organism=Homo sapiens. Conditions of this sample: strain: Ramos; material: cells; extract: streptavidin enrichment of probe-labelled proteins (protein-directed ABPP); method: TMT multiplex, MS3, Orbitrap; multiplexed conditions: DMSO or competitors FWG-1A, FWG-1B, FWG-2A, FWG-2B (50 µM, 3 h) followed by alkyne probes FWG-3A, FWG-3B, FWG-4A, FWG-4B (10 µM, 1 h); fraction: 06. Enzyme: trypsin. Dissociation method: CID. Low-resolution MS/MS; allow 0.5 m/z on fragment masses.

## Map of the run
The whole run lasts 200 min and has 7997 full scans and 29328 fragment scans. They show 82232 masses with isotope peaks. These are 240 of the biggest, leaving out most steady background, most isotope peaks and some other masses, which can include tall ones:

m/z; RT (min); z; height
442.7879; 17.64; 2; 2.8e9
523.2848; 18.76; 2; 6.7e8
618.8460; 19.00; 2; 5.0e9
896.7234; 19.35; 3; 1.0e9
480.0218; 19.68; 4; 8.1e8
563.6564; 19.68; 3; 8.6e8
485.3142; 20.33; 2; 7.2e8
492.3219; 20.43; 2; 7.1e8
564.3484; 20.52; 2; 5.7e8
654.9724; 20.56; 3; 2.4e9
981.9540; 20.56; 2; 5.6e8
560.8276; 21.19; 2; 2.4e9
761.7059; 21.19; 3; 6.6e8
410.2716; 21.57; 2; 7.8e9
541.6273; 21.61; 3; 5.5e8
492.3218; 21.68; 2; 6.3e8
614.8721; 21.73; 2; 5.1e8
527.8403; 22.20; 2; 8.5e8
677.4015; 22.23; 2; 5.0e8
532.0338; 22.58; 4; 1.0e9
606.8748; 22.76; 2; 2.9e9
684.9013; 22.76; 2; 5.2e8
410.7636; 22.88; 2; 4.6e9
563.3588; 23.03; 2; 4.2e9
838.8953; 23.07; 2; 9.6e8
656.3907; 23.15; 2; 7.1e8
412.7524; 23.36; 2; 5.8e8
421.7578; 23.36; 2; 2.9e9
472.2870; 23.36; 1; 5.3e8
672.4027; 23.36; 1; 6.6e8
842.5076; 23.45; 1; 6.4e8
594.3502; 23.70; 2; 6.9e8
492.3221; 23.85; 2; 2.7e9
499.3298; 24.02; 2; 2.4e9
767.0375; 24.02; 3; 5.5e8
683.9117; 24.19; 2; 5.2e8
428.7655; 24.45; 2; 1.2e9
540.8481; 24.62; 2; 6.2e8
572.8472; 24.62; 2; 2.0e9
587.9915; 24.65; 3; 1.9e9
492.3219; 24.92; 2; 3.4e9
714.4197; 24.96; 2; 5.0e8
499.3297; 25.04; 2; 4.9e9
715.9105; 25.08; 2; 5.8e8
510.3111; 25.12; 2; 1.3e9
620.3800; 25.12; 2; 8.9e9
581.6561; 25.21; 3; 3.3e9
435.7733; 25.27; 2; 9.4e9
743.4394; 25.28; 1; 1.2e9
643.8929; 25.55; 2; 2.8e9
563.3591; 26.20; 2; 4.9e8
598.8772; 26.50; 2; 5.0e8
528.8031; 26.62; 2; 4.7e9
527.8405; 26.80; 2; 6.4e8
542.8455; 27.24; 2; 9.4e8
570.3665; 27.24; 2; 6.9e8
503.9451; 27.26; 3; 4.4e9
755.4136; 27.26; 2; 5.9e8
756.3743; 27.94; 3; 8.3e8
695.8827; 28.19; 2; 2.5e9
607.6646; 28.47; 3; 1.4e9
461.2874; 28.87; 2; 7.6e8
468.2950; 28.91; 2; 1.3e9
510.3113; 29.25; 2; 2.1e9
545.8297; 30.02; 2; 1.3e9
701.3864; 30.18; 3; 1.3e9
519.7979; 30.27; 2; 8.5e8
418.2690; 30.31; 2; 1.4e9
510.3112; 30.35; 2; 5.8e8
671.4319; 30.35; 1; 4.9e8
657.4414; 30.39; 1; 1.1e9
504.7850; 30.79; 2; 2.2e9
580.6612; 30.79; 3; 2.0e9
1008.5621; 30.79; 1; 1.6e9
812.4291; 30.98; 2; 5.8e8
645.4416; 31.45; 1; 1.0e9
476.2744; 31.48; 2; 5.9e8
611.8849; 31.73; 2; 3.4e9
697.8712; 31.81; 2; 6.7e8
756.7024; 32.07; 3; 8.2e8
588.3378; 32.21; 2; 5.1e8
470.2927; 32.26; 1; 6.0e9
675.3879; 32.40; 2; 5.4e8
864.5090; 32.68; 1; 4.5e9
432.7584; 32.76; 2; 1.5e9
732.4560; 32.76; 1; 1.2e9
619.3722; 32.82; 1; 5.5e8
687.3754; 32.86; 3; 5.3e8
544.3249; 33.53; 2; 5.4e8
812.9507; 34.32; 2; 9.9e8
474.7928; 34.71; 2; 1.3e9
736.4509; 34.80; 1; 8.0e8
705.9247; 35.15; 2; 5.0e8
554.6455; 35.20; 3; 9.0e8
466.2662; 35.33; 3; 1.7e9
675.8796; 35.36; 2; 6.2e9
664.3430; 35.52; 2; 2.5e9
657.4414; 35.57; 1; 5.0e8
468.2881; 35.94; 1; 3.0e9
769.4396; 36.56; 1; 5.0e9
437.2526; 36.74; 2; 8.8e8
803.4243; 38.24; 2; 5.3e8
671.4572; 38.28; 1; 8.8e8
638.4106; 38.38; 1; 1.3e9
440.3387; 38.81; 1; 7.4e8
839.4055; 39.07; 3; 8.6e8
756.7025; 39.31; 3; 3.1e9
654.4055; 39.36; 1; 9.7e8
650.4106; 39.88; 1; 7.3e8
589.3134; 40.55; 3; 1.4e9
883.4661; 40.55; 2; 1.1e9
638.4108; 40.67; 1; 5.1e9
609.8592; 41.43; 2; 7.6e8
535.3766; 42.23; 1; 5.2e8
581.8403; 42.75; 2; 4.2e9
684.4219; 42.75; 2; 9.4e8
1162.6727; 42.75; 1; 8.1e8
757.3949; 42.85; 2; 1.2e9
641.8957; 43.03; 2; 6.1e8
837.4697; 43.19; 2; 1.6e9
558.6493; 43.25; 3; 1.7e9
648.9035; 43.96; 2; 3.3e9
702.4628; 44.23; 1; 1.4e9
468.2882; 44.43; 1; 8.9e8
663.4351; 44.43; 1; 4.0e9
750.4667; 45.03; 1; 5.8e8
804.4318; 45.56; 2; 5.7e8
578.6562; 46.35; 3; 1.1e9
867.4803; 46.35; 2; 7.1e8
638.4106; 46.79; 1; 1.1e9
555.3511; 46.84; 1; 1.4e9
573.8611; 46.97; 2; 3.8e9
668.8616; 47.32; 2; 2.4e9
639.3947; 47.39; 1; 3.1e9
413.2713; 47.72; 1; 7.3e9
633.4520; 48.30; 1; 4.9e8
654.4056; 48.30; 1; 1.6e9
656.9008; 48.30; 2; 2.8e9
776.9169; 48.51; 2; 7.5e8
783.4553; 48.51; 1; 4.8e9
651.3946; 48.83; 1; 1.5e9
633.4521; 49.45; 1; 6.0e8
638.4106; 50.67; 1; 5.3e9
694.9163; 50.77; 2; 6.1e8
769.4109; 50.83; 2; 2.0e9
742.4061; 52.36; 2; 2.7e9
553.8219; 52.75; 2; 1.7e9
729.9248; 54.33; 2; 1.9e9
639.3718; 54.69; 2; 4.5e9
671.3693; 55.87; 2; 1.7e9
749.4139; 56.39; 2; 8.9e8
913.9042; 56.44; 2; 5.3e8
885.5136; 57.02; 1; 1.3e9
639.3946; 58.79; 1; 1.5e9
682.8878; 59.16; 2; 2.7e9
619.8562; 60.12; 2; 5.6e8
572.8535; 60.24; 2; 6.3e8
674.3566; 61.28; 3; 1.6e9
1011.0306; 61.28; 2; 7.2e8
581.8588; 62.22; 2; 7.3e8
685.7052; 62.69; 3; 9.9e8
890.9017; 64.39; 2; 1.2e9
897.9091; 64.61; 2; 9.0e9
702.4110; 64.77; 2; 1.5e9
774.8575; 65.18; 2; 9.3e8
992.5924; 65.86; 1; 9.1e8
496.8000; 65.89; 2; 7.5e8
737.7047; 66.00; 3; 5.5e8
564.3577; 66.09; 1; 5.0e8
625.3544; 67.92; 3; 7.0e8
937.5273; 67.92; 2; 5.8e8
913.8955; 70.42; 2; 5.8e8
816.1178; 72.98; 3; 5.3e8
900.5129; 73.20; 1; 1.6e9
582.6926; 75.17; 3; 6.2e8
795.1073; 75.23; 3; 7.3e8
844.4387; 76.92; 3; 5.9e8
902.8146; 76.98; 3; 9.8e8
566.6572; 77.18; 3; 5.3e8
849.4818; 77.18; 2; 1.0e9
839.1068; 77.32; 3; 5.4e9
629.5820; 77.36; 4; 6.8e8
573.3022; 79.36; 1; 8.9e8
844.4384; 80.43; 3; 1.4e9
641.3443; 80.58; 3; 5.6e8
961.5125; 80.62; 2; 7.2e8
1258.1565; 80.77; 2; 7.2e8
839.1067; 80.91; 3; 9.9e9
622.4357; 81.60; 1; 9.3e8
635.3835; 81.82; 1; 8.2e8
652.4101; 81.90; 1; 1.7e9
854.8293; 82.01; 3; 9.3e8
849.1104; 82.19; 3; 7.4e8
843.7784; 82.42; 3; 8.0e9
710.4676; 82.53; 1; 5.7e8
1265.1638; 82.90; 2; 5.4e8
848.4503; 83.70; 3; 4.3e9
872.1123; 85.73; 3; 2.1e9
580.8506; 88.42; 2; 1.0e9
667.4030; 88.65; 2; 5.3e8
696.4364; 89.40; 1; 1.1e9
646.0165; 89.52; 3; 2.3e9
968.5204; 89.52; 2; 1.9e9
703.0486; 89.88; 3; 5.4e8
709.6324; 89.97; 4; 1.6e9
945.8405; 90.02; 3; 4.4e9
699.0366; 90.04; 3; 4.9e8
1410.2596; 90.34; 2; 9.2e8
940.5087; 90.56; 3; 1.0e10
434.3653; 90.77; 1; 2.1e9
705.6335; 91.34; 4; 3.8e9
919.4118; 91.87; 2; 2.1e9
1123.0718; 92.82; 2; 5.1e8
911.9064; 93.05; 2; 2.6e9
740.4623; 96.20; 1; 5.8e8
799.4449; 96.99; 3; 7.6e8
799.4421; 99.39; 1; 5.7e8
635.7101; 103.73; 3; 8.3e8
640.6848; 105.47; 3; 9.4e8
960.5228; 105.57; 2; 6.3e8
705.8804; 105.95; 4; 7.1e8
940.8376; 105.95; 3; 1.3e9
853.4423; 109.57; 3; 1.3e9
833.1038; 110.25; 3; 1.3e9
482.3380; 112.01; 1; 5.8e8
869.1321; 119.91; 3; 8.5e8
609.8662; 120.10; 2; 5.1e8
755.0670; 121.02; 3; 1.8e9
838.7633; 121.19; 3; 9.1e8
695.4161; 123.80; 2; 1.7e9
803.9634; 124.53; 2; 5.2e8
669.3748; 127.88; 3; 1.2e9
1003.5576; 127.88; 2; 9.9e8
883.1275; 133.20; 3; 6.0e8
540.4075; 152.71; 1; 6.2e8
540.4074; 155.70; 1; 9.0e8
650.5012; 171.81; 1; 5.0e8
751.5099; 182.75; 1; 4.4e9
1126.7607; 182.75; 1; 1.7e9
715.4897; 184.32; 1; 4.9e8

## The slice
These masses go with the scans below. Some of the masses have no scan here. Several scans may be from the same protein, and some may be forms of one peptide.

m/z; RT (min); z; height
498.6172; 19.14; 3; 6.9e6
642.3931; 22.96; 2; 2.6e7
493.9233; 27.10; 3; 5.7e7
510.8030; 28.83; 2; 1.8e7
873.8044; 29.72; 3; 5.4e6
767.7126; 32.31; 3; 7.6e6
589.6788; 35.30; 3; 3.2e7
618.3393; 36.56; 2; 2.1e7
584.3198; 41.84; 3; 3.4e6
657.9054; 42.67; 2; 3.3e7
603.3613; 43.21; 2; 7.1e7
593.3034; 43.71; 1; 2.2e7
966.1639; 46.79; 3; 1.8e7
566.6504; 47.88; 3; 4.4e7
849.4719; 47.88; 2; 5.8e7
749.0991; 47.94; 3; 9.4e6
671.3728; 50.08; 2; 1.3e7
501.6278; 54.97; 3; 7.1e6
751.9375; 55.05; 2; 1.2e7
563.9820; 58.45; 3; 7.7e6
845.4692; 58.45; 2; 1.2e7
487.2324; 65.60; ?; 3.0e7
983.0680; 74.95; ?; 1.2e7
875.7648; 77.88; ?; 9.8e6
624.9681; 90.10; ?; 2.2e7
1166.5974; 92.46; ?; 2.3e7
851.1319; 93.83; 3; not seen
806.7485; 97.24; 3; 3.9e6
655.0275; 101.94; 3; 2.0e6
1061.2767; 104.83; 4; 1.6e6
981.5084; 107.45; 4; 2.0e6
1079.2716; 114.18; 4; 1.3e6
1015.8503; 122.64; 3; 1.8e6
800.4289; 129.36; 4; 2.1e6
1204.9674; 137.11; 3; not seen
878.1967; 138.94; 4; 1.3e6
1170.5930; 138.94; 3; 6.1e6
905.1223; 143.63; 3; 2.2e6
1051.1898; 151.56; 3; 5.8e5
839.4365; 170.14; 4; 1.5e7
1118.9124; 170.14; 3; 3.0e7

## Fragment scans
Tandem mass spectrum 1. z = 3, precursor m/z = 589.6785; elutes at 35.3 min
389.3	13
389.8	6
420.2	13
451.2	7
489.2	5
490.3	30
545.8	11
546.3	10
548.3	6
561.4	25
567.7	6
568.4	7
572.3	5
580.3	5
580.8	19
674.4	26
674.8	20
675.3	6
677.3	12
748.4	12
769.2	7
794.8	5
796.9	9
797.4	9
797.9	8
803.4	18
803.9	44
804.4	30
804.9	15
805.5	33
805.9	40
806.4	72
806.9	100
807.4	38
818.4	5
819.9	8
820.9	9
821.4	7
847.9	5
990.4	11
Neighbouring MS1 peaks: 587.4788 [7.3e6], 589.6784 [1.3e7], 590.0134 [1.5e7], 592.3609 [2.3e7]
Top candidate: (tmtpro)-DQEALEAVK(tmtpro)R
Reliability: good, 90%
Protein: Structural maintenance of chromosomes protein 2 (SMC2, O95347)
Ion assignments: [(389.3, "y4 2+"), (420.2, "b1"), (545.8, "y7 2+"), (548.3, "b2"), (580.8, "b8 2+"), (674.4, "y9 2+"), (677.3, "b3"), (748.4, "b4"), (797.4, "b9 2+"), (990.4, "b6")]

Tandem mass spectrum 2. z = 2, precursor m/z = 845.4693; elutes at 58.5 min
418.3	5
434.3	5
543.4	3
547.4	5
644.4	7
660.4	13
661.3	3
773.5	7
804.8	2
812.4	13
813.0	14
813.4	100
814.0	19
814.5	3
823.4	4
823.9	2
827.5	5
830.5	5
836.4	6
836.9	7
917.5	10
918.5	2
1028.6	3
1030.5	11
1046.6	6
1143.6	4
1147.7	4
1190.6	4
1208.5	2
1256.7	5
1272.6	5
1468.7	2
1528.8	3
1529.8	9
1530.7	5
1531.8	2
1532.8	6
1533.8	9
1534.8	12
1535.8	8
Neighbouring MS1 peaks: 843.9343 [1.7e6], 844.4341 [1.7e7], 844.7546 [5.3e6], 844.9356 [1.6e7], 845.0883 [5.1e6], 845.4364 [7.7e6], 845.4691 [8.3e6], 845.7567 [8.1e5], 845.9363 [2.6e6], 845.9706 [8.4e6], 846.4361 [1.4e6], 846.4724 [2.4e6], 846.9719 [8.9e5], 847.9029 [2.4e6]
Top candidate: (tmtpro)-ELILGSETPSSPR
Reliability: firm, 99%
Protein: Adrenocortical dysplasia protein homolog (ACD, Q96AP0)
Ion assignments: [(434.3, "b1"), (543.4, "y5"), (547.4, "b2"), (644.4, "y6"), (660.4, "b3"), (661.3, "b3 isotope"), (773.5, "b4"), (812.4, "b5-H2O"), (813.4, "b5-NH3"), (830.5, "b5"), (836.4, "prec-H2O 2+"), (917.5, "y9"), (918.5, "y9 isotope"), (1028.6, "b7-H2O"), (1030.5, "y10"), (1046.6, "b7"), (1143.6, "y11"), (1147.7, "b8"), (1256.7, "y12")]

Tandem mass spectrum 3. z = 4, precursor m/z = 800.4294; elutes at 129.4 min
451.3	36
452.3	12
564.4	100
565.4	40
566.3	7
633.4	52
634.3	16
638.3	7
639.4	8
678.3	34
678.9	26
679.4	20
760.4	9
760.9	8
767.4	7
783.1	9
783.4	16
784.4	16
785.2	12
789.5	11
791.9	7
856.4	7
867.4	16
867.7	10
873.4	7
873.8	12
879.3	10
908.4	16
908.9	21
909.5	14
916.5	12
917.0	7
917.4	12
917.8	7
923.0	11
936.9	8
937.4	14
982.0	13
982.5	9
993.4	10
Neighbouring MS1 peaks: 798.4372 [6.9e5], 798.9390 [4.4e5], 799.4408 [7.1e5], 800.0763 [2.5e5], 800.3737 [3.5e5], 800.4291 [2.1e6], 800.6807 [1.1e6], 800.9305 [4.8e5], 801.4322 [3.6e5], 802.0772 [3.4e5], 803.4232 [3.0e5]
Top candidate: (tmtpro)-DGGVPADPDNIYLTTGASDGISTILK(tmtpro)
Reliability: tentative, 60%
Competing matches: other (tentative, 40%)
Protein: Alanine aminotransferase 2 (GPT2, Q8TD30), if the peptide is right
Ion assignments: [(451.3, "y1"), (452.3, "y1 isotope"), (564.4, "y2"), (565.4, "y2 isotope"), (633.4, "b4"), (634.3, "b4 isotope"), (678.3, "b11 2+"), (783.4, "b6-H2O"), (784.4, "y13 2+"), (867.4, "b14 2+"), (916.5, "b7"), (917.4, "b15 2+"), (923.0, "y15 2+")]

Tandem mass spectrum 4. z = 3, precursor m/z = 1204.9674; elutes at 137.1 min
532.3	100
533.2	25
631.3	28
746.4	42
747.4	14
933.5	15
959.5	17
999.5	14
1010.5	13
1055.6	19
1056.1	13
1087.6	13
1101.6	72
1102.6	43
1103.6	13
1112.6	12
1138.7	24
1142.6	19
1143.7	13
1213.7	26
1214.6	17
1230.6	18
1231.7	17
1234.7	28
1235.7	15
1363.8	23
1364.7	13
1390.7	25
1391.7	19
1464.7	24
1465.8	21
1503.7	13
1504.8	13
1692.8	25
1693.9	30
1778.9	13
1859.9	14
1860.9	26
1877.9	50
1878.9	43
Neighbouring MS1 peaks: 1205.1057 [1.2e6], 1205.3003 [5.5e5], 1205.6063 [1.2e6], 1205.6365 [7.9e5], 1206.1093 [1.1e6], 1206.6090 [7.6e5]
Top candidate: (tmtpro)-LQAEPGIEAPSGTEAGALLLC(cam)EPAGPVYTAGLR
Reliability: good, 90%
Protein: Octanoyl-[acyl-carrier-protein]:protein N-octanoyltransferase LIPT2, mitochondrial (LIPT2, A6NK58)
Ion assignments: [(746.4, "b4"), (747.4, "b4 isotope"), (933.5, "y9"), (1055.6, "b19 2+"), (1101.6, "y11"), (1102.6, "y11 isotope"), (1112.6, "b20 2+"), (1142.6, "b8"), (1143.7, "b8 isotope"), (1213.7, "b9"), (1214.6, "b9 isotope"), (1230.6, "y12"), (1231.7, "y12 isotope"), (1390.7, "y13"), (1391.7, "y13 isotope"), (1503.7, "y14"), (1504.8, "y14 isotope")]

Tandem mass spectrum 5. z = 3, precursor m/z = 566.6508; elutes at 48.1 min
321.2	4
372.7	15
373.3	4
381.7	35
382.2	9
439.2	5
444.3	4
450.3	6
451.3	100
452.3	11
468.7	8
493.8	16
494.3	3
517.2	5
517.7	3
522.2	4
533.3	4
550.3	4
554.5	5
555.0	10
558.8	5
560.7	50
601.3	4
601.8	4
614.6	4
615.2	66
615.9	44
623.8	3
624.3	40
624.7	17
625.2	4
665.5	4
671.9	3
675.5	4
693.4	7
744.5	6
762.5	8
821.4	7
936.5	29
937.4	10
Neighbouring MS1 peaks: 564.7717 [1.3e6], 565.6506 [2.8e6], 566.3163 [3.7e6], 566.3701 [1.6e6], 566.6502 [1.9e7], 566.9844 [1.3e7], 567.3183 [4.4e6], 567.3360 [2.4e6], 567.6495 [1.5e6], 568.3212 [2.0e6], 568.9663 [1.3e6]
Top candidate: (tmtpro)-DLC(cam)QDPTIK(tmtpro)
Reliability: firm, 99%
Protein: ADP-ribosyl cyclase/cyclic ADP-ribose hydrolase 1 (CD38, P28907)
Ion assignments: [(372.7, "y4-H2O 2+"), (381.7, "y4 2+"), (439.2, "y5 2+"), (451.3, "y1"), (452.3, "y1 isotope"), (468.7, "b5 2+"), (494.3, "y6-H2O 2+"), (517.2, "b6 2+"), (533.3, "b2"), (558.8, "b7-H2O 2+"), (560.7, "prec-H2O 3+"), (615.2, "b8-H2O 2+"), (624.3, "b8 2+"), (665.5, "y3"), (693.4, "b3"), (744.5, "y4-H2O"), (762.5, "y4"), (821.4, "b4"), (936.5, "b5"), (937.4, "b5 isotope")]

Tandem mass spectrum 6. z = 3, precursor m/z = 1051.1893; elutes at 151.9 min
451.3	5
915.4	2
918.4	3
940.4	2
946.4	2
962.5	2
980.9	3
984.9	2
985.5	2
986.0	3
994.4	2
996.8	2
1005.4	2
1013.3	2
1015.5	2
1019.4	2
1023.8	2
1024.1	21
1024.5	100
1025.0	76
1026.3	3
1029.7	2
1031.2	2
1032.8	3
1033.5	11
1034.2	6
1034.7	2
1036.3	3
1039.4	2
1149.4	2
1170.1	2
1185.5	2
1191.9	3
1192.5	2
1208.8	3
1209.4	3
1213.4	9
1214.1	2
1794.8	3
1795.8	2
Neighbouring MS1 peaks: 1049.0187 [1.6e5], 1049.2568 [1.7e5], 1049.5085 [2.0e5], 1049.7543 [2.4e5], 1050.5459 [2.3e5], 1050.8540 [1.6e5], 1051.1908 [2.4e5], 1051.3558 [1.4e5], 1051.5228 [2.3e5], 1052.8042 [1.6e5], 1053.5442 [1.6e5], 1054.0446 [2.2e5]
Top candidate: unknown

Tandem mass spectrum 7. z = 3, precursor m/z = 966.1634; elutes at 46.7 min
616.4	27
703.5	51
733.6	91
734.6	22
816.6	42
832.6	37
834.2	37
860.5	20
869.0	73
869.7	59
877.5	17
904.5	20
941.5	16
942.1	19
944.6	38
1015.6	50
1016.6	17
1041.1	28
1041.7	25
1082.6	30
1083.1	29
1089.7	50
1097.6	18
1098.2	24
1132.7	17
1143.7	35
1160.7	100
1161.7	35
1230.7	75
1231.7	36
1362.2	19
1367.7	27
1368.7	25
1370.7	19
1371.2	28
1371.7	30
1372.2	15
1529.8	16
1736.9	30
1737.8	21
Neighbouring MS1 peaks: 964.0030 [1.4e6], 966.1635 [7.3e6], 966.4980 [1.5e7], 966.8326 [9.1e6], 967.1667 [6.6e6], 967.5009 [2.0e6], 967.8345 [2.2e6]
Top candidate: (tmtpro)-LSLDVEQAPSGQHSQAQLSGQQQR
Reliability: firm, 99%
Protein: DNA-directed RNA polymerase, mitochondrial (POLRMT, O00411)
Ion assignments: [(616.4, "y5"), (703.5, "y6"), (733.6, "b4"), (734.6, "b4 isotope"), (816.6, "y7"), (832.6, "b5"), (834.2, "b13 2+"), (869.0, "y16 2+"), (877.5, "b14 2+"), (904.5, "y17 2+"), (941.5, "b15 2+"), (944.6, "y8"), (1015.6, "y9"), (1016.6, "y9 isotope"), (1041.1, "b17 2+"), (1082.6, "y20 2+"), (1089.7, "b7"), (1097.6, "b18 2+"), (1143.7, "y10"), (1160.7, "b8"), (1161.7, "b8 isotope"), (1230.7, "y11"), (1231.7, "y11 isotope"), (1362.2, "b23 2+"), (1367.7, "y12"), (1368.7, "y12 isotope"), (1529.8, "b12"), (1736.9, "y16"), (1737.8, "y16 isotope")]

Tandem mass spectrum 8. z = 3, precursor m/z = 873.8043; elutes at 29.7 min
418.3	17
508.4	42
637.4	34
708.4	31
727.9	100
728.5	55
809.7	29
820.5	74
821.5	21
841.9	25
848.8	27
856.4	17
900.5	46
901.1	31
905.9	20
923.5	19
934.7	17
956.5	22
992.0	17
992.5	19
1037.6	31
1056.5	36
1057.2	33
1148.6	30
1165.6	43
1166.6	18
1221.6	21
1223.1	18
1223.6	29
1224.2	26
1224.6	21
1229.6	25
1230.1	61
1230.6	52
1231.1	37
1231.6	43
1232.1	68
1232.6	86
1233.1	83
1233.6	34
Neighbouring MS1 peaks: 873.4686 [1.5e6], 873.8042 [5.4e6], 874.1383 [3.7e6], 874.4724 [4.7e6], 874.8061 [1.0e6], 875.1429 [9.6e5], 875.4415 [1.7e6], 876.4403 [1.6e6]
Top candidate: (tmtpro)-LESADK(tmtpro)SDQNNTAEGK(tmtpro)
Reliability: firm, 99%
Protein: THUMP domain-containing protein 1 (THUMPD1, Q9NXG2)
Ion assignments: [(418.3, "b1"), (508.4, "y2"), (637.4, "y3"), (708.4, "y4"), (727.9, "b8 2+"), (809.7, "y5"), (820.5, "b5"), (821.5, "b5 isotope"), (848.8, "b10 2+"), (900.5, "y11 2+"), (905.9, "b11 2+"), (923.5, "y6"), (956.5, "b12 2+"), (992.0, "b13 2+"), (1037.6, "y7"), (1056.5, "b14 2+"), (1148.6, "y8-NH3"), (1165.6, "y8"), (1166.6, "y8 isotope")]

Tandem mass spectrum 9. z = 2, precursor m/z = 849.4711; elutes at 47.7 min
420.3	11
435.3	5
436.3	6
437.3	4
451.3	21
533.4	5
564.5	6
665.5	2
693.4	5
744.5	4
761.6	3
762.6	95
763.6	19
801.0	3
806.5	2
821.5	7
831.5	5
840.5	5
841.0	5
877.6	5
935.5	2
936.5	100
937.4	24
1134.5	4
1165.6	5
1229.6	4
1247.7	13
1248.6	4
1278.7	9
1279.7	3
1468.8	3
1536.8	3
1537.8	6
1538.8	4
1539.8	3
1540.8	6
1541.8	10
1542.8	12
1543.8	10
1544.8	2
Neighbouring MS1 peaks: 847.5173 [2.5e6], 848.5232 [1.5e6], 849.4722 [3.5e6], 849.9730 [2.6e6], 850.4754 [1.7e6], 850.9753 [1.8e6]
The same neutral mass as scan 5, in a different charge state and at about the same time. Shared peaks include scan 5's b2, b3, b4, b5, y1 and y4.
Top candidate: (tmtpro)-DLC(cam)QDPTIK(tmtpro)
Reliability: firm, 99%
Protein: ADP-ribosyl cyclase/cyclic ADP-ribose hydrolase 1 (CD38, P28907)
Ion assignments: [(420.3, "b1"), (451.3, "y1"), (533.4, "b2"), (564.5, "y2"), (693.4, "b3"), (744.5, "y4-H2O"), (762.6, "y4"), (763.6, "y4 isotope"), (821.5, "b4"), (840.5, "prec-H2O 2+"), (877.6, "y5"), (936.5, "b5"), (937.4, "b5 isotope"), (1134.5, "b7"), (1165.6, "y7"), (1229.6, "b8-H2O"), (1247.7, "b8"), (1248.6, "b8 isotope"), (1278.7, "y8"), (1279.7, "y8 isotope")]

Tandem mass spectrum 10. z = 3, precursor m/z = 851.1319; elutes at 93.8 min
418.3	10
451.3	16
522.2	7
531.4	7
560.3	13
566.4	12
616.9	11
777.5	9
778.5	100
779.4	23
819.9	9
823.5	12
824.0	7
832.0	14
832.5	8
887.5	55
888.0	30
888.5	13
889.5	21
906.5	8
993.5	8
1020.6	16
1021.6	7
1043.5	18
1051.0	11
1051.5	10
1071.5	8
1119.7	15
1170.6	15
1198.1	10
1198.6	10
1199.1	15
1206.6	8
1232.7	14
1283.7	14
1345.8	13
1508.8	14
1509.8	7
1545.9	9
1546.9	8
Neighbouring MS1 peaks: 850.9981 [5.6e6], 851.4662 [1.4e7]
Top candidate: (tmtpro)-VTEGLTDVILYHQPDDK(tmtpro)
Reliability: firm, 99%
Protein: Heterogeneous nuclear ribonucleoprotein Q (SYNCRIP, O60506)
Ion assignments: [(451.3, "y1"), (522.2, "y6 2+"), (560.3, "b8 2+"), (566.4, "y2"), (616.9, "b9 2+"), (778.5, "y4"), (779.4, "y4 isotope"), (823.5, "b12 2+"), (888.0, "b13 2+"), (889.5, "y5-NH3"), (906.5, "y5"), (993.5, "b15 2+"), (1020.6, "b7"), (1021.6, "b7 isotope"), (1043.5, "y6"), (1051.0, "b16 2+"), (1119.7, "b8"), (1206.6, "y7"), (1232.7, "b9"), (1345.8, "b10"), (1508.8, "b11"), (1509.8, "b11 isotope")]

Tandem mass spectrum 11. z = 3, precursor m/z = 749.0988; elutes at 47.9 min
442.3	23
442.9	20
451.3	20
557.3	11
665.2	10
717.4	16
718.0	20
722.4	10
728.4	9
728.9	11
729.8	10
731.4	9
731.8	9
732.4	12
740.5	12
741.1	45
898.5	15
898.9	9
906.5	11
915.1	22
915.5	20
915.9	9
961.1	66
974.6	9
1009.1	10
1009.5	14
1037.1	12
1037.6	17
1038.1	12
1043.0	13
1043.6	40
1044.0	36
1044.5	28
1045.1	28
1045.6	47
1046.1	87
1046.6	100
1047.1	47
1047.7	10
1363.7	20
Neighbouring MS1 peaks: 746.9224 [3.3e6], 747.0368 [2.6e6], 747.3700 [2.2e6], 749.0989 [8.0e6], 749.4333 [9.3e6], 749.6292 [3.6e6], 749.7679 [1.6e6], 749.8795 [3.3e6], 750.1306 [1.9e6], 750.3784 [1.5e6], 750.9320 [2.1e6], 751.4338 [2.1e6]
Top candidate: (tmtpro)-LQEELSENDK(tmtpro)K(tmtpro)
Reliability: tentative, 45%
Competing matches: other (tentative, 55%)
Protein: Structural maintenance of chromosomes protein 2 (SMC2, O95347), if the peptide is right
Ion assignments: [(442.3, "y2 2+"), (451.3, "y1"), (665.2, "y6 2+"), (898.5, "b10 2+")]

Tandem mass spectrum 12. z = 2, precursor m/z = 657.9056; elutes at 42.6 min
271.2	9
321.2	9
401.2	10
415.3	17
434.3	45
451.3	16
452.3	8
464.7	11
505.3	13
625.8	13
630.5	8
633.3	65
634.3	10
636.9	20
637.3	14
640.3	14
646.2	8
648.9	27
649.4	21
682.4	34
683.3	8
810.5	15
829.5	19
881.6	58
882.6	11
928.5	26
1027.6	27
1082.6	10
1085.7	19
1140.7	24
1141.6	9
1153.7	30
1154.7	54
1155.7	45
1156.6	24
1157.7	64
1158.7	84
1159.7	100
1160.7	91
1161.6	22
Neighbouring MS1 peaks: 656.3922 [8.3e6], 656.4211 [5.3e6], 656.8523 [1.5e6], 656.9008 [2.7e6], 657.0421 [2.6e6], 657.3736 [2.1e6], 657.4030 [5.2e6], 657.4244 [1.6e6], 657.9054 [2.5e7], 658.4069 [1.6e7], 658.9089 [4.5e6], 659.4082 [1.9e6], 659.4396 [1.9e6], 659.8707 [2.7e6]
Top candidate: (tmtpro)-EAQPVVVIR
Reliability: firm, 99%
Protein: Cytoplasmic tRNA 2-thiolation protein 2 (CTU2, Q2VPK5)
Ion assignments: [(271.2, "y2-NH3"), (434.3, "b1"), (505.3, "b2"), (633.3, "b3"), (634.3, "b3 isotope"), (648.9, "prec-H2O 2+"), (682.4, "y6"), (683.3, "y6 isotope"), (810.5, "y7"), (829.5, "b5"), (881.6, "y8"), (882.6, "y8 isotope"), (928.5, "b6"), (1027.6, "b7"), (1140.7, "b8"), (1141.6, "b8 isotope")]

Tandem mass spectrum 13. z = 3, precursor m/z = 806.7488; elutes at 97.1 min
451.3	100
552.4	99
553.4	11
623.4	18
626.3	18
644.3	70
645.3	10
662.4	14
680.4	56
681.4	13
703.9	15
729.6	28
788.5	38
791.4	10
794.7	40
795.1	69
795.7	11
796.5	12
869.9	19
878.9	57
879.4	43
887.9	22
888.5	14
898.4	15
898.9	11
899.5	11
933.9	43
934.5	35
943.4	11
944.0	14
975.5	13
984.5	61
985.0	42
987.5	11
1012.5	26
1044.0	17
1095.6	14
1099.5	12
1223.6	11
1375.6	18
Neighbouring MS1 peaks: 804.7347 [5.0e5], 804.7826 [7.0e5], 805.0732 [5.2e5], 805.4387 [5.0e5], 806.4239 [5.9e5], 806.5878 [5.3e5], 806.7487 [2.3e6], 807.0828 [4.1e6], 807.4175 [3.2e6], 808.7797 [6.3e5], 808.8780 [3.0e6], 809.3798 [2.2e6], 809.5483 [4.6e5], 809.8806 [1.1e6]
Top candidate: VDVGGSEPASLSYLSFEGATK(tmtpro)
Reliability: good, 90%
Protein: Exosome complex component RRP40 (EXOSC3, Q9NQT5)
Ion assignments: [(451.3, "y1"), (552.4, "y2"), (553.4, "y2 isotope"), (623.4, "y3"), (626.3, "b7-H2O"), (644.3, "b7"), (645.3, "b7 isotope"), (662.4, "y4-H2O"), (680.4, "y4"), (681.4, "y4 isotope"), (703.9, "y10 2+"), (791.4, "y5-H2O"), (795.1, "y12-H2O 2+"), (796.5, "b16-H2O 2+"), (869.9, "b17 2+"), (887.9, "y14 2+"), (898.4, "b18 2+"), (933.9, "b19 2+"), (943.4, "y15-H2O 2+"), (975.5, "b20-H2O 2+"), (984.5, "b20 2+"), (987.5, "y16-NH3 2+ or y16-H2O 2+"), (1012.5, "b11"), (1044.0, "y18-H2O 2+"), (1099.5, "b12"), (1375.6, "b14")]

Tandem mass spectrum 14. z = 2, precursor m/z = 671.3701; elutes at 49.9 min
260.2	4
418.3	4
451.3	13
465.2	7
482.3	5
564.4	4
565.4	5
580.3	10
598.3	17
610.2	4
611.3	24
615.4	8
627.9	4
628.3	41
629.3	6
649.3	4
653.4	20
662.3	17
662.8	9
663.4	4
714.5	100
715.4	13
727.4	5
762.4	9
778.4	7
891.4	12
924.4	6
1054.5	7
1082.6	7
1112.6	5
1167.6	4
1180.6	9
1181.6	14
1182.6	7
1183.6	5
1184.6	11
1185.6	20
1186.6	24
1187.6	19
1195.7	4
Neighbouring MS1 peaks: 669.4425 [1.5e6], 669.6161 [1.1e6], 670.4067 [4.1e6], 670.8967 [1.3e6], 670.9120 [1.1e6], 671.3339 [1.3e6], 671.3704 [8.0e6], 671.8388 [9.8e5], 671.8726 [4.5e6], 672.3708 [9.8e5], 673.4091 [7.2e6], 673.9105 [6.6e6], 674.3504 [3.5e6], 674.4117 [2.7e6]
Top candidate: (tmtpro)-LNTEEYLR
Reliability: good, 90%
Protein: Kinetochore-associated protein 1 (KNTC1, P50748)
Ion assignments: [(418.3, "b1"), (451.3, "y3"), (580.3, "y4"), (615.4, "b3-H2O"), (662.3, "prec-H2O 2+"), (762.4, "b4"), (891.4, "b5"), (924.4, "y7"), (1054.5, "b6"), (1167.6, "b7")]

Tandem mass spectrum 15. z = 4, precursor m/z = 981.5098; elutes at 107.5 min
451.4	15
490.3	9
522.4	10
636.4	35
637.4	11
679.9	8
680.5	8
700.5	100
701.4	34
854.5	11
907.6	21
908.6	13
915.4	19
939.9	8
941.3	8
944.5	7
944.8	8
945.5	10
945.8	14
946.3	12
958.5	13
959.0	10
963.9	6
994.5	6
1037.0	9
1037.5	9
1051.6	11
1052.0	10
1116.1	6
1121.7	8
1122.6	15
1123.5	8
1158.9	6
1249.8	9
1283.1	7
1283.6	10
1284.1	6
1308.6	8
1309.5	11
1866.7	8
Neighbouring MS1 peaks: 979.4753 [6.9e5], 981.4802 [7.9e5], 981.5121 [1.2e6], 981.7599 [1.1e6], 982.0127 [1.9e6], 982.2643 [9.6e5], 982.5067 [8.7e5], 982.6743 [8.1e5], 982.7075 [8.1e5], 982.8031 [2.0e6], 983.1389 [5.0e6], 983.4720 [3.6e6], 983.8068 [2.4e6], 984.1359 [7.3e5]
Top candidate: (tmtpro)-GGAPLPGPGLQGEEEQGEGDQQEPQLLGTINAK(tmtpro)
Reliability: good, 90%
Protein: Microtubule cross-linking factor 1 (MTCL1, Q9Y4B5)
Ion assignments: [(451.4, "y1"), (490.3, "b3"), (522.4, "y2"), (636.4, "y3"), (637.4, "y3 isotope"), (679.9, "y10 2+"), (700.5, "b5"), (701.4, "b5 isotope"), (854.5, "b7"), (907.6, "y6"), (908.6, "y6 isotope"), (939.9, "b17 2+"), (958.5, "y15 2+"), (1051.6, "y17 2+"), (1121.7, "b10"), (1249.8, "b11"), (1283.6, "b23 2+"), (1309.5, "y21 2+")]

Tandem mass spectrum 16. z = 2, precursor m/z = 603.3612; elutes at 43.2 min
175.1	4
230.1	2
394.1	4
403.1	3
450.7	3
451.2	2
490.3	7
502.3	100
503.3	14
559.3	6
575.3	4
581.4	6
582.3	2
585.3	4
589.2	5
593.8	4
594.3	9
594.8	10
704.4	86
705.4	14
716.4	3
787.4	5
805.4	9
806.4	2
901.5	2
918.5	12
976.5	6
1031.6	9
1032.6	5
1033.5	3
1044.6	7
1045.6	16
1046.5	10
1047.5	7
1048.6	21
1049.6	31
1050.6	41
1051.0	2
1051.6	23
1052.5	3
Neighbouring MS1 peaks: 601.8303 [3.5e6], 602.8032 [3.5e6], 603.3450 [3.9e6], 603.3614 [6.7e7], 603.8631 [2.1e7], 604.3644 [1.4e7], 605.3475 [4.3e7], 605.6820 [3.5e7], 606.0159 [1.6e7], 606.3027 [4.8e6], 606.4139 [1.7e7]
Top candidate: (tmtpro)-GQVDTLLR
Reliability: firm, 99%
Protein: Protein Niban 3 (NIBAN3, Q86XR2)
Ion assignments: [(175.1, "y1"), (490.3, "b2"), (502.3, "y4"), (503.3, "y4 isotope"), (589.2, "b3"), (594.3, "prec-H2O 2+"), (704.4, "b4"), (705.4, "b4 isotope"), (716.4, "y6"), (787.4, "b5-H2O"), (805.4, "b5"), (806.4, "b5 isotope"), (901.5, "b6-NH3"), (918.5, "b6"), (1031.6, "b7"), (1032.6, "b7 isotope")]

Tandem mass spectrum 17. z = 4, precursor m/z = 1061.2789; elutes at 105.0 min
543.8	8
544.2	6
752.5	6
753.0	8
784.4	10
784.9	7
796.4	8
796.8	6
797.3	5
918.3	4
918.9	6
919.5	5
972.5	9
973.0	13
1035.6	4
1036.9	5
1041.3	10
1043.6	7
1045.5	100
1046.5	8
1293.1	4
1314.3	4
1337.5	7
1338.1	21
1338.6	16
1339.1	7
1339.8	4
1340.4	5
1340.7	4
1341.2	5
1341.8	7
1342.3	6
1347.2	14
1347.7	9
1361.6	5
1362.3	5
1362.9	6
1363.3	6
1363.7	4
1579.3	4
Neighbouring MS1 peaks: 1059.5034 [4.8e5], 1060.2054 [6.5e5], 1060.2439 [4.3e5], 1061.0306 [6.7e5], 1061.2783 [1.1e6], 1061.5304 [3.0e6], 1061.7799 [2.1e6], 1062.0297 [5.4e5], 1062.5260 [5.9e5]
Top candidate: (tmtpro)-QEM(ox)LLSLK(tmtpro)PSEAPELDEDEGFGDWSQRPEQR with an M+1 precursor
Reliability: tentative, 60%
Competing matches: other (tentative, 40%)
Protein: Lymphocyte-specific protein 1 (LSP1, P33241), if the peptide is right
Ion assignments: [(543.8, "y8 2+"), (784.4, "b8 2+"), (796.4, "y6-NH3 or y13 2+"), (1338.1, "y23 2+")]

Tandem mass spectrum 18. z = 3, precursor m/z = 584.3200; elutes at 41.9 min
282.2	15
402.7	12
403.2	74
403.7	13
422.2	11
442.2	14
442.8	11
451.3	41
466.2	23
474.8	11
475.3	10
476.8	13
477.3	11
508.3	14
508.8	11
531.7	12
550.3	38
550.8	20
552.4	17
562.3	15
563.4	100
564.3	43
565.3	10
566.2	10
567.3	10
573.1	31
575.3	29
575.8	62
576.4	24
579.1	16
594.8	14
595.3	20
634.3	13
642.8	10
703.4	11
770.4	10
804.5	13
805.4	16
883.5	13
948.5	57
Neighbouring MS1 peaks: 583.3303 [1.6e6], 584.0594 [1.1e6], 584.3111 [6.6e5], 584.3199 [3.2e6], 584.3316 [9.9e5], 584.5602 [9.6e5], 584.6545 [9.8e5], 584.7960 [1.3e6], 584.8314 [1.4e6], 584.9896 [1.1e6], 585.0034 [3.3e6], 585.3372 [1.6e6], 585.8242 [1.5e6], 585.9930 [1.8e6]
Top candidate: (tmtpro)-APPAELSM(ox)APPPPR
Reliability: good, 90%
Protein: E3 ubiquitin-protein ligase Hakai (CBLL1, Q75N03)
Ion assignments: [(282.2, "y5 2+"), (466.2, "y4"), (476.8, "b7-H2O 2+"), (550.3, "b8-H2O 2+"), (552.4, "b3-H2O"), (563.4, "y5"), (564.3, "y5 isotope"), (595.3, "b9 2+"), (634.3, "y6"), (770.4, "b5"), (883.5, "b6")]

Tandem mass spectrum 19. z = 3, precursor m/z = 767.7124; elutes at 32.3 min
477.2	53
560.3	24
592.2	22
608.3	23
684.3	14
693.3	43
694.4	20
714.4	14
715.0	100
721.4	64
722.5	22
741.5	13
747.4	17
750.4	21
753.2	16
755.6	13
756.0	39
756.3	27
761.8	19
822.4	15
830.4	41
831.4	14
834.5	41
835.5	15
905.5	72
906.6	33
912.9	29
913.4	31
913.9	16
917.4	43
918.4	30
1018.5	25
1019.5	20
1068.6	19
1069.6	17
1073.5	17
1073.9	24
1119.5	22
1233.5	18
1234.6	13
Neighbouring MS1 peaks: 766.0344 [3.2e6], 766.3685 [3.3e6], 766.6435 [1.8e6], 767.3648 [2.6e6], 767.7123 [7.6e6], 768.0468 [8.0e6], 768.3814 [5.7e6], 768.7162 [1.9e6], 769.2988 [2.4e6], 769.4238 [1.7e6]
Top candidate: (tmtpro)-ESSLLAYNTTSHTDQSSR
Reliability: firm, 99%
Protein: Friend leukemia integration 1 transcription factor (FLI1, Q01543)
Ion assignments: [(477.2, "y4"), (560.3, "y10 2+"), (592.2, "y5"), (608.3, "b3"), (693.3, "y6"), (694.4, "y6 isotope"), (721.4, "b4"), (722.5, "b4 isotope"), (761.8, "prec-H2O 3+"), (830.4, "y7"), (831.4, "y7 isotope"), (834.5, "b5"), (835.5, "b5 isotope"), (905.5, "b6"), (906.6, "b6 isotope"), (913.4, "b14 2+"), (917.4, "y8"), (918.4, "y8 isotope"), (1018.5, "y9"), (1019.5, "y9 isotope"), (1068.6, "b7"), (1119.5, "y10"), (1233.5, "y11"), (1234.6, "y11 isotope")]

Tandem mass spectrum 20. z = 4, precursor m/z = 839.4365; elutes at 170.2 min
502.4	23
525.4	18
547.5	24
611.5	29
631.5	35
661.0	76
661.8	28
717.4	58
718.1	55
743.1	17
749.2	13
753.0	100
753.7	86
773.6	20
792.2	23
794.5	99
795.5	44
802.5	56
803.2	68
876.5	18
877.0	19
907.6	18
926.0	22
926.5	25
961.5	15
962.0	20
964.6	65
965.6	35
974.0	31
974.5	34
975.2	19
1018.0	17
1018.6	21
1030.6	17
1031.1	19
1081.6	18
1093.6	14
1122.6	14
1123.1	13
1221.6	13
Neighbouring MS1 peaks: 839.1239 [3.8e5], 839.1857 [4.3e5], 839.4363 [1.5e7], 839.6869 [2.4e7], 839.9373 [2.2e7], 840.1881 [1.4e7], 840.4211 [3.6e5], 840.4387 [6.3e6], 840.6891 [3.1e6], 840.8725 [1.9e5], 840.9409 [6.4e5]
Top candidate: (tmtpro)-ELPEFEGDVLAVGSQALTTEGIYEDVIR
Reliability: good, 90%
Protein: Protein Niban 3 (NIBAN3, Q86XR2)
Ion assignments: [(502.4, "y4"), (525.4, "b6 2+"), (547.5, "b2"), (611.5, "b8 2+"), (631.5, "y5"), (773.6, "b4"), (794.5, "y6"), (795.5, "y6 isotope"), (876.5, "y16 2+"), (907.6, "y7"), (926.0, "y17 2+"), (961.5, "y18 2+"), (964.6, "y8"), (965.6, "y8 isotope"), (974.0, "b16 2+"), (1018.0, "y19 2+"), (1030.6, "b17 2+"), (1093.6, "y9"), (1221.6, "b8")]

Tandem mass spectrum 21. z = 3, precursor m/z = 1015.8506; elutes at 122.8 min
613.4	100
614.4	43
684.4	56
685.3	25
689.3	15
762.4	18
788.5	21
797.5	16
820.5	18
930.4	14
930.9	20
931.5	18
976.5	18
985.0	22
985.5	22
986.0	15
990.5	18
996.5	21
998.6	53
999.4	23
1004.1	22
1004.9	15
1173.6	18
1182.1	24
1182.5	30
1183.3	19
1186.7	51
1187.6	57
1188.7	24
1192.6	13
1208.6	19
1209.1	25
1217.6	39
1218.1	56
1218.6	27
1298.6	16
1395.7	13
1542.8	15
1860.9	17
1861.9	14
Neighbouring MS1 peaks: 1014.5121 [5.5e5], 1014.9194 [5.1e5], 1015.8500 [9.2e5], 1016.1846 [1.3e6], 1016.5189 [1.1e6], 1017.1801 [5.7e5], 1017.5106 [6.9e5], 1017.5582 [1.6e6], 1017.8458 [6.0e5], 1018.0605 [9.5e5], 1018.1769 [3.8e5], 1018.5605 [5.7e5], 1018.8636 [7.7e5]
Top candidate: (tmtpro)-EGIAISDTTTTFC(cam)GTPEYLAPEVIR
Reliability: good, 90%
Protein: Serine/threonine-protein kinase Sgk3 (SGK3, Q96BR1)
Ion assignments: [(613.4, "y5"), (614.4, "y5 isotope"), (684.4, "y6"), (685.3, "y6 isotope"), (762.4, "b12-H2O 2+"), (788.5, "b5"), (797.5, "y7"), (930.9, "b15 2+"), (990.5, "b7"), (1182.1, "b19 2+"), (1186.7, "y10"), (1192.6, "b9"), (1217.6, "b20 2+")]

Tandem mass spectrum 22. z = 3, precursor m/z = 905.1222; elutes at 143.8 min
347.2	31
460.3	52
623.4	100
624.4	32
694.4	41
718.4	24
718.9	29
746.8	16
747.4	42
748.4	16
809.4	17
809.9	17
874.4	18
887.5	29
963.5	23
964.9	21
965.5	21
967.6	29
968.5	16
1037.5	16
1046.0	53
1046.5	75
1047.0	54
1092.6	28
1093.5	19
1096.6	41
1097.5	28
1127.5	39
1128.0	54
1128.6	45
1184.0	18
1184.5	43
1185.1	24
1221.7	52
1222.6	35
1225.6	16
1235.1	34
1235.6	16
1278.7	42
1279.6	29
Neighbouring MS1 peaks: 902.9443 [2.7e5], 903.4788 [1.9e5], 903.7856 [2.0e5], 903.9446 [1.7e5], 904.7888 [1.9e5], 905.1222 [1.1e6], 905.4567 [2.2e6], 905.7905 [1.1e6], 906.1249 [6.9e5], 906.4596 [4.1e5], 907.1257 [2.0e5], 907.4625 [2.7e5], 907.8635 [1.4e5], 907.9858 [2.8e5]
Top candidate: (tmtpro)-LTLDSEEEGPLEEC(cam)LAYLTAR
Reliability: firm, 99%
Protein: FAD synthase (FLAD1, Q8NFF5)
Ion assignments: [(347.2, "y3"), (460.3, "y4"), (623.4, "y5"), (624.4, "y5 isotope"), (694.4, "y6"), (718.4, "y12 2+"), (746.8, "y13 2+"), (809.9, "b12 2+"), (874.4, "b13 2+"), (963.5, "b6"), (967.6, "y8"), (968.5, "y8 isotope"), (1037.5, "b16-H2O 2+ or b16-NH3 2+"), (1046.5, "b16 2+"), (1092.6, "b7"), (1093.5, "b7 isotope"), (1096.6, "y9"), (1097.5, "y9 isotope"), (1128.0, "b17 2+"), (1184.5, "b18 2+"), (1221.7, "b8"), (1222.6, "b8 isotope"), (1225.6, "y10"), (1235.1, "b19 2+"), (1278.7, "b9"), (1279.6, "b9 isotope")]

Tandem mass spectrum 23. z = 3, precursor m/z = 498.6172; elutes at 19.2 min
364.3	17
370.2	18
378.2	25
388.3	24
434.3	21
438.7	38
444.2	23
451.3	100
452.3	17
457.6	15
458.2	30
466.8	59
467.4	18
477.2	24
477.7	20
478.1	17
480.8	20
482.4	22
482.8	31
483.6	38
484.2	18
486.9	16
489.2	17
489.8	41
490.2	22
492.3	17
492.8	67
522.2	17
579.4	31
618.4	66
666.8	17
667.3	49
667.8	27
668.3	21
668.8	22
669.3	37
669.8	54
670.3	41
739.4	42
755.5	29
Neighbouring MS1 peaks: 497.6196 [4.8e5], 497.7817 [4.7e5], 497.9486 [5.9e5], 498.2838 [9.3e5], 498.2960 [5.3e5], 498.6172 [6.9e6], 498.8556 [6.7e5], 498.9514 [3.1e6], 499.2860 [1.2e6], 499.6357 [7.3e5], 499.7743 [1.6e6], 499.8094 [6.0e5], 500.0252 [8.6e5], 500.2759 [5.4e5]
Top candidate: (tmtpro)-ELAHC(cam)QK(tmtpro)
Reliability: firm, 98%
Protein: DNA-directed RNA polymerase, mitochondrial (POLRMT, O00411)
Ion assignments: [(378.2, "b4 2+"), (438.7, "y4 2+"), (451.3, "y1"), (452.3, "y1 isotope"), (458.2, "b5 2+"), (492.8, "prec-H2O 3+"), (522.2, "b6 2+"), (579.4, "y2"), (618.4, "b3"), (739.4, "y3"), (755.5, "b4")]

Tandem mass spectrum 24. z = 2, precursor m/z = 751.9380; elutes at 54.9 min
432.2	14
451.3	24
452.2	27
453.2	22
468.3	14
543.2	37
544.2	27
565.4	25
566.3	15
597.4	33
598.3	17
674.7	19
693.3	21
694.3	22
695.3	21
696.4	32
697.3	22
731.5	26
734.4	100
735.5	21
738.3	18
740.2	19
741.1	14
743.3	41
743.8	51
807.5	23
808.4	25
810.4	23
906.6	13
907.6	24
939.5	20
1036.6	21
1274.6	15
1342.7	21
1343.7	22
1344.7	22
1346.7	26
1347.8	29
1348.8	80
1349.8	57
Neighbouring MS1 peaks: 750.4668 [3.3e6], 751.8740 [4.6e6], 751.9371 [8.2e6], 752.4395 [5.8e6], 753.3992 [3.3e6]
Top candidate: (tmtpro)-YEVLENK(tmtpro)
Reliability: firm, 99%
Protein: Structural maintenance of chromosomes protein 2 (SMC2, O95347)
Ion assignments: [(451.3, "y1"), (468.3, "b1"), (565.4, "y2"), (597.4, "b2"), (598.3, "b2 isotope"), (694.3, "y3"), (696.4, "b3"), (743.3, "prec-H2O 2+"), (743.8, "prec-NH3 2+"), (807.5, "y4"), (906.6, "y5")]

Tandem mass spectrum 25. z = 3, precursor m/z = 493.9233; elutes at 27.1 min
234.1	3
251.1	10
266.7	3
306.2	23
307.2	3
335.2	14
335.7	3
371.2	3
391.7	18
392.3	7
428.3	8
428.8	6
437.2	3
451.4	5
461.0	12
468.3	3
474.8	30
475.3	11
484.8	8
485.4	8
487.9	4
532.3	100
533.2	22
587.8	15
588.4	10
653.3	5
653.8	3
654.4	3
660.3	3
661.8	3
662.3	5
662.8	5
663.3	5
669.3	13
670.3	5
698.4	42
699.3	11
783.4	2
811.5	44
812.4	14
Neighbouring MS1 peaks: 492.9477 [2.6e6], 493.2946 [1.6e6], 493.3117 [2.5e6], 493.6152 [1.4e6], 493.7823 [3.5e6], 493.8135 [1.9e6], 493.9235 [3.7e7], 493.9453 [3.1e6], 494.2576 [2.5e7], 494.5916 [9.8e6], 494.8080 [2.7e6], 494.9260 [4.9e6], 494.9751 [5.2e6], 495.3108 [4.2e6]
Top candidate: (tmtpro)-YTEIHPEMR
Reliability: firm, 99%
Protein: ADP-ribosyl cyclase/cyclic ADP-ribose hydrolase 1 (CD38, P28907)
Ion assignments: [(266.7, "y4 2+"), (306.2, "y2"), (335.2, "y5 2+"), (391.7, "y6 2+"), (468.3, "b1"), (474.8, "b5 2+"), (532.3, "y4"), (533.2, "y4 isotope"), (587.8, "b7 2+"), (653.3, "b8 2+"), (669.3, "y5"), (698.4, "b3"), (699.3, "b3 isotope"), (811.5, "b4"), (812.4, "b4 isotope")]

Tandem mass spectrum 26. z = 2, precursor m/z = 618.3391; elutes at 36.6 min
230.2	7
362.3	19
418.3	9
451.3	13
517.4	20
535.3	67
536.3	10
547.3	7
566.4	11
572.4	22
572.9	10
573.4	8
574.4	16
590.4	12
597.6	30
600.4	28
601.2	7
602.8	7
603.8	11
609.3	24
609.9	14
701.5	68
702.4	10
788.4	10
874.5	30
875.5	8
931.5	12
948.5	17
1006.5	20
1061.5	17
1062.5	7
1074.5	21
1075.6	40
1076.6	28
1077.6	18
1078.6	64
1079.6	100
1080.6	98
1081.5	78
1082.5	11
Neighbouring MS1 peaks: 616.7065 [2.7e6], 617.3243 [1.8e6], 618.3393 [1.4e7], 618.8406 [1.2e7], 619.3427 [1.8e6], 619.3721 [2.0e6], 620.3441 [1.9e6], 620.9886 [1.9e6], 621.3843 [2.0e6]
Top candidate: (tmtpro)-GPLESC(cam)LR
Reliability: firm, 99%
Protein: Protein Niban 3 (NIBAN3, Q86XR2)
Ion assignments: [(362.3, "b1"), (517.4, "y4-H2O"), (535.3, "y4"), (536.3, "y4 isotope"), (572.4, "b3"), (609.3, "prec-H2O 2+"), (701.5, "b4"), (702.4, "b4 isotope"), (788.4, "b5"), (874.5, "y7"), (875.5, "y7 isotope"), (948.5, "b6"), (1061.5, "b7"), (1062.5, "b7 isotope")]

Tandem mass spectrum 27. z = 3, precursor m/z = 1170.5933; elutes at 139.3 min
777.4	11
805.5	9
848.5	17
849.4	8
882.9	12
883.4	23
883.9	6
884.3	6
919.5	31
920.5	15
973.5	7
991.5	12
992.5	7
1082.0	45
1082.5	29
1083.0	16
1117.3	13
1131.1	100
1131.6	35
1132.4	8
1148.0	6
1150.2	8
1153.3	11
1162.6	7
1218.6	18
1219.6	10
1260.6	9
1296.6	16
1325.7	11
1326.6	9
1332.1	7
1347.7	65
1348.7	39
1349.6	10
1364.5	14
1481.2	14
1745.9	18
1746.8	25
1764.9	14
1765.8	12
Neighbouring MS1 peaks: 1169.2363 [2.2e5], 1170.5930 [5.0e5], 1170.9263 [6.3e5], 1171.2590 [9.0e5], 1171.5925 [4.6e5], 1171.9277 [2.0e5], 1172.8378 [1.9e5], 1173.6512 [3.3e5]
Top candidate: (tmtpro)-DSVGAASVNLEPSDVPQDVYSGVAAQVEVFR
Reliability: good, 90%
Protein: DNA-directed RNA polymerase, mitochondrial (POLRMT, O00411)
Ion assignments: [(777.4, "y6"), (805.5, "b6"), (848.5, "y7"), (849.4, "y7 isotope"), (883.4, "y16 2+"), (919.5, "y8"), (920.5, "y8 isotope"), (973.5, "b8-H2O"), (991.5, "b8"), (992.5, "b8 isotope"), (1082.0, "y20 2+"), (1162.6, "y11"), (1260.6, "y23 2+"), (1296.6, "b23 2+"), (1325.7, "y12"), (1326.6, "y12 isotope"), (1332.1, "b24 2+"), (1347.7, "b11"), (1348.7, "b11 isotope"), (1481.2, "b27 2+"), (1745.9, "b15"), (1746.8, "y16-H2O"), (1764.9, "y16"), (1765.8, "y16 isotope")]

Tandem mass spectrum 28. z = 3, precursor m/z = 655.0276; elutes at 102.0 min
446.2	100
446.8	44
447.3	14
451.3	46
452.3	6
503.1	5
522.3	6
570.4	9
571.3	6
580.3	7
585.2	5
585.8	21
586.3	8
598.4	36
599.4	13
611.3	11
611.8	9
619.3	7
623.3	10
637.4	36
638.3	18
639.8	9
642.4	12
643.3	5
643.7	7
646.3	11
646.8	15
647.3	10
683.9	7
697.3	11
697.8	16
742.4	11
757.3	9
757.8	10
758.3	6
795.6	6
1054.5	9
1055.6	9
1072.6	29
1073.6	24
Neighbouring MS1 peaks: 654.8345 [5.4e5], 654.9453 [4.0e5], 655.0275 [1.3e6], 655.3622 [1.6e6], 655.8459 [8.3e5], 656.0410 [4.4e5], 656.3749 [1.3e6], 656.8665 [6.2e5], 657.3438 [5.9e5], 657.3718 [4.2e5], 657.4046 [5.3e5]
Top candidate: LDLDLTADSQPPVFK(tmtpro)
Reliability: firm, 99%
Protein: Transcription intermediary factor 1-beta (TRIM28, Q13263)
Ion assignments: [(446.2, "y5 2+"), (451.3, "y1"), (452.3, "y1 isotope"), (570.4, "b5"), (580.3, "y2-H2O"), (585.8, "b11 2+"), (598.4, "y2"), (599.4, "y2 isotope"), (611.3, "y8 2+"), (646.8, "y9 2+"), (697.3, "y3 or y10 2+"), (742.4, "b7"), (757.3, "b14 2+"), (1054.5, "b10-H2O"), (1072.6, "b10"), (1073.6, "b10 isotope")]

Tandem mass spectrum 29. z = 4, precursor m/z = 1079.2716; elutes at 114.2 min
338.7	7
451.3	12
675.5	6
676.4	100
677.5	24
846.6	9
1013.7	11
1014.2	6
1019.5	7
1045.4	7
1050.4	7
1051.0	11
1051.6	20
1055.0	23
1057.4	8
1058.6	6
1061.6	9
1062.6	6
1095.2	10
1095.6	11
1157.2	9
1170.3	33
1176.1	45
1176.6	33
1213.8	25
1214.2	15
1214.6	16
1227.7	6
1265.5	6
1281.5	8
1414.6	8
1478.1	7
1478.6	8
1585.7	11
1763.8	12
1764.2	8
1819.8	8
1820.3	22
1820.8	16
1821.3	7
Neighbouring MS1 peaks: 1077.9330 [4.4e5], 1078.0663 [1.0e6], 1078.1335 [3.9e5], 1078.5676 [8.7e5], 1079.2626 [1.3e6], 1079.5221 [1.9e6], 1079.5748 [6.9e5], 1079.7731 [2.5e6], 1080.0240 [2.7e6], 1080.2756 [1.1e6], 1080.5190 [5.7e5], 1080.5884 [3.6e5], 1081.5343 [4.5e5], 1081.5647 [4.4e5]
Top candidate: (ac)-ATEHVNGNGTEEPM(ox)DTTSAVIHSENFQTLLDAGLPQK(tmtpro)
Reliability: good, 90%
Protein: Heterogeneous nuclear ribonucleoprotein Q (SYNCRIP, O60506)
Ion assignments: [(451.3, "y1"), (676.4, "y3"), (677.5, "y3 isotope"), (846.6, "y5"), (1019.5, "b28 3+"), (1050.4, "b20 2+"), (1055.0, "y26 3+"), (1057.4, "b29 3+"), (1095.2, "b30 3+"), (1157.2, "b32 3+"), (1170.3, "b33-H2O 3+ or b33-NH3 3+"), (1213.8, "b34 3+"), (1227.7, "y20-H2O 2+"), (1281.5, "b12"), (1414.6, "b26 2+"), (1478.6, "b27 2+"), (1585.7, "b29 2+"), (1763.8, "b33 2+"), (1820.3, "b34 2+")]

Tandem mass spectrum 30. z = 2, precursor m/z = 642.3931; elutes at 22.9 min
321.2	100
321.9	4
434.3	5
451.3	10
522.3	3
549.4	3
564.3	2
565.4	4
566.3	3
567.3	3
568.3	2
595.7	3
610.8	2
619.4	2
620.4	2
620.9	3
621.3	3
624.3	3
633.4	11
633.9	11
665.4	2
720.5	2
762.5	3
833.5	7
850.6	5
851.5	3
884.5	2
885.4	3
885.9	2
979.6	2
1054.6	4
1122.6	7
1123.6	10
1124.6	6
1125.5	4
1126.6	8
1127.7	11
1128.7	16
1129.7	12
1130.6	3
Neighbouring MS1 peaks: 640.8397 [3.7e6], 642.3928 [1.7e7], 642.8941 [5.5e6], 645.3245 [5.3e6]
Top candidate: (tmtpro)-GATVEAK(tmtpro)
Reliability: good, 90%
Protein: Mediator of DNA damage checkpoint protein 1 (MDC1, Q14676)
Ion assignments: [(434.3, "y1-NH3"), (451.3, "y1"), (522.3, "y2"), (762.5, "b5")]

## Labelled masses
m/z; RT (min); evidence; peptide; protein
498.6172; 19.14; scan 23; (tmtpro)-ELAHC(cam)QK(tmtpro); POLRMT
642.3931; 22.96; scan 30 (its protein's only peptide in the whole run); (tmtpro)-GATVEAK(tmtpro); MDC1 (rests on one peptide)
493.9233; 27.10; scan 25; (tmtpro)-YTEIHPEMR; CD38
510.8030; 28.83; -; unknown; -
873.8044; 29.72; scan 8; (tmtpro)-LESADK(tmtpro)SDQNNTAEGK(tmtpro); THUMPD1
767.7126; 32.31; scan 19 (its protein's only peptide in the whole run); (tmtpro)-ESSLLAYNTTSHTDQSSR; FLI1 (rests on one peptide)
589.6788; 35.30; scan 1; (tmtpro)-DQEALEAVK(tmtpro)R; SMC2
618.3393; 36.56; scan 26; (tmtpro)-GPLESC(cam)LR; NIBAN3
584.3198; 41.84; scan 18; (tmtpro)-APPAELSM(ox)APPPPR; CBLL1
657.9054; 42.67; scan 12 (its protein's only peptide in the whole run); (tmtpro)-EAQPVVVIR; CTU2 (rests on one peptide)
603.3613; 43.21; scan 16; (tmtpro)-GQVDTLLR; NIBAN3
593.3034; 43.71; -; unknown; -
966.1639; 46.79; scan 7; (tmtpro)-LSLDVEQAPSGQHSQAQLSGQQQR; POLRMT
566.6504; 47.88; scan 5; (tmtpro)-DLC(cam)QDPTIK(tmtpro); CD38
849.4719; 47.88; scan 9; (tmtpro)-DLC(cam)QDPTIK(tmtpro); CD38
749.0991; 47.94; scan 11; (tmtpro)-LQEELSENDK(tmtpro)K(tmtpro) (only a guess); SMC2, if the peptide is right
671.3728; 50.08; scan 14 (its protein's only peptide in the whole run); (tmtpro)-LNTEEYLR; KNTC1 (rests on one peptide)
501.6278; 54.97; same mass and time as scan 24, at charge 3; (tmtpro)-YEVLENK(tmtpro); SMC2
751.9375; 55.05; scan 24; (tmtpro)-YEVLENK(tmtpro); SMC2
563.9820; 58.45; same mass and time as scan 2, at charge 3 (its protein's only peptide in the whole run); (tmtpro)-ELILGSETPSSPR; ACD (rests on one peptide)
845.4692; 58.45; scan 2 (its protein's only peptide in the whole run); (tmtpro)-ELILGSETPSSPR; ACD (rests on one peptide)
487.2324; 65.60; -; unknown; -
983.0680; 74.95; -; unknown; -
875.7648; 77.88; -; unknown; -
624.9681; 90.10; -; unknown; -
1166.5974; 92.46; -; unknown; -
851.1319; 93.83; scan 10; (tmtpro)-VTEGLTDVILYHQPDDK(tmtpro); SYNCRIP
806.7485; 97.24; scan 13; VDVGGSEPASLSYLSFEGATK(tmtpro); EXOSC3
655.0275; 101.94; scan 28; LDLDLTADSQPPVFK(tmtpro); TRIM28
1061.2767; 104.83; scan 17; (tmtpro)-QEM(ox)LLSLK(tmtpro)PSEAPELDEDEGFGDWSQRPEQR with an M+1 precursor (uncertain); LSP1, if the peptide is right
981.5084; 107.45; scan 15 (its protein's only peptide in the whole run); (tmtpro)-GGAPLPGPGLQGEEEQGEGDQQEPQLLGTINAK(tmtpro); MTCL1 (rests on one peptide)
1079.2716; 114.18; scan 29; (ac)-ATEHVNGNGTEEPM(ox)DTTSAVIHSENFQTLLDAGLPQK(tmtpro); SYNCRIP
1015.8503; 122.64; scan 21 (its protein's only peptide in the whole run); (tmtpro)-EGIAISDTTTTFC(cam)GTPEYLAPEVIR; SGK3 (rests on one peptide)
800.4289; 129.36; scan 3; (tmtpro)-DGGVPADPDNIYLTTGASDGISTILK(tmtpro) (uncertain); GPT2, if the peptide is right
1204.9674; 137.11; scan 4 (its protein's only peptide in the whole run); (tmtpro)-LQAEPGIEAPSGTEAGALLLC(cam)EPAGPVYTAGLR; LIPT2 (rests on one peptide)
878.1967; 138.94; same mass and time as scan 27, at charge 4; (tmtpro)-DSVGAASVNLEPSDVPQDVYSGVAAQVEVFR; POLRMT
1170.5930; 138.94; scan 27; (tmtpro)-DSVGAASVNLEPSDVPQDVYSGVAAQVEVFR; POLRMT
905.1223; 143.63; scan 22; (tmtpro)-LTLDSEEEGPLEEC(cam)LAYLTAR; FLAD1
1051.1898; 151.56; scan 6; unknown; -
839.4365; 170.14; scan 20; (tmtpro)-ELPEFEGDVLAVGSQALTTEGIYEDVIR; NIBAN3
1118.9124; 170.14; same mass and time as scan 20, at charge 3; (tmtpro)-ELPEFEGDVLAVGSQALTTEGIYEDVIR; NIBAN3

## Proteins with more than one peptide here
- Scans 1 and 24: 2 peptides of Structural maintenance of chromosomes protein 2 (SMC2, O95347). These scans cover residues 447-456 and 773-779 of its 1197 residues. Scan 11 may belong here too.
- Scans 5, 9 and 25: 2 peptides of ADP-ribosyl cyclase/cyclic ADP-ribose hydrolase 1 (CD38, P28907). These scans cover residues 70-78 and 252-260 of its 300 residues.
- Scans 7, 23 and 27: 3 peptides of DNA-directed RNA polymerase, mitochondrial (POLRMT, O00411). These scans cover residues 202-225, 761-767 and 937-967 of its 1230 residues.
- Scans 10 and 29: 2 peptides of Heterogeneous nuclear ribonucleoprotein Q (SYNCRIP, O60506). These scans cover residues 2-38 and 266-282 of its 623 residues.
- Scans 16, 20 and 26: 3 peptides of Protein Niban 3 (NIBAN3, Q86XR2). These scans cover residues 50-57, 362-369 and 550-577 of its 697 residues.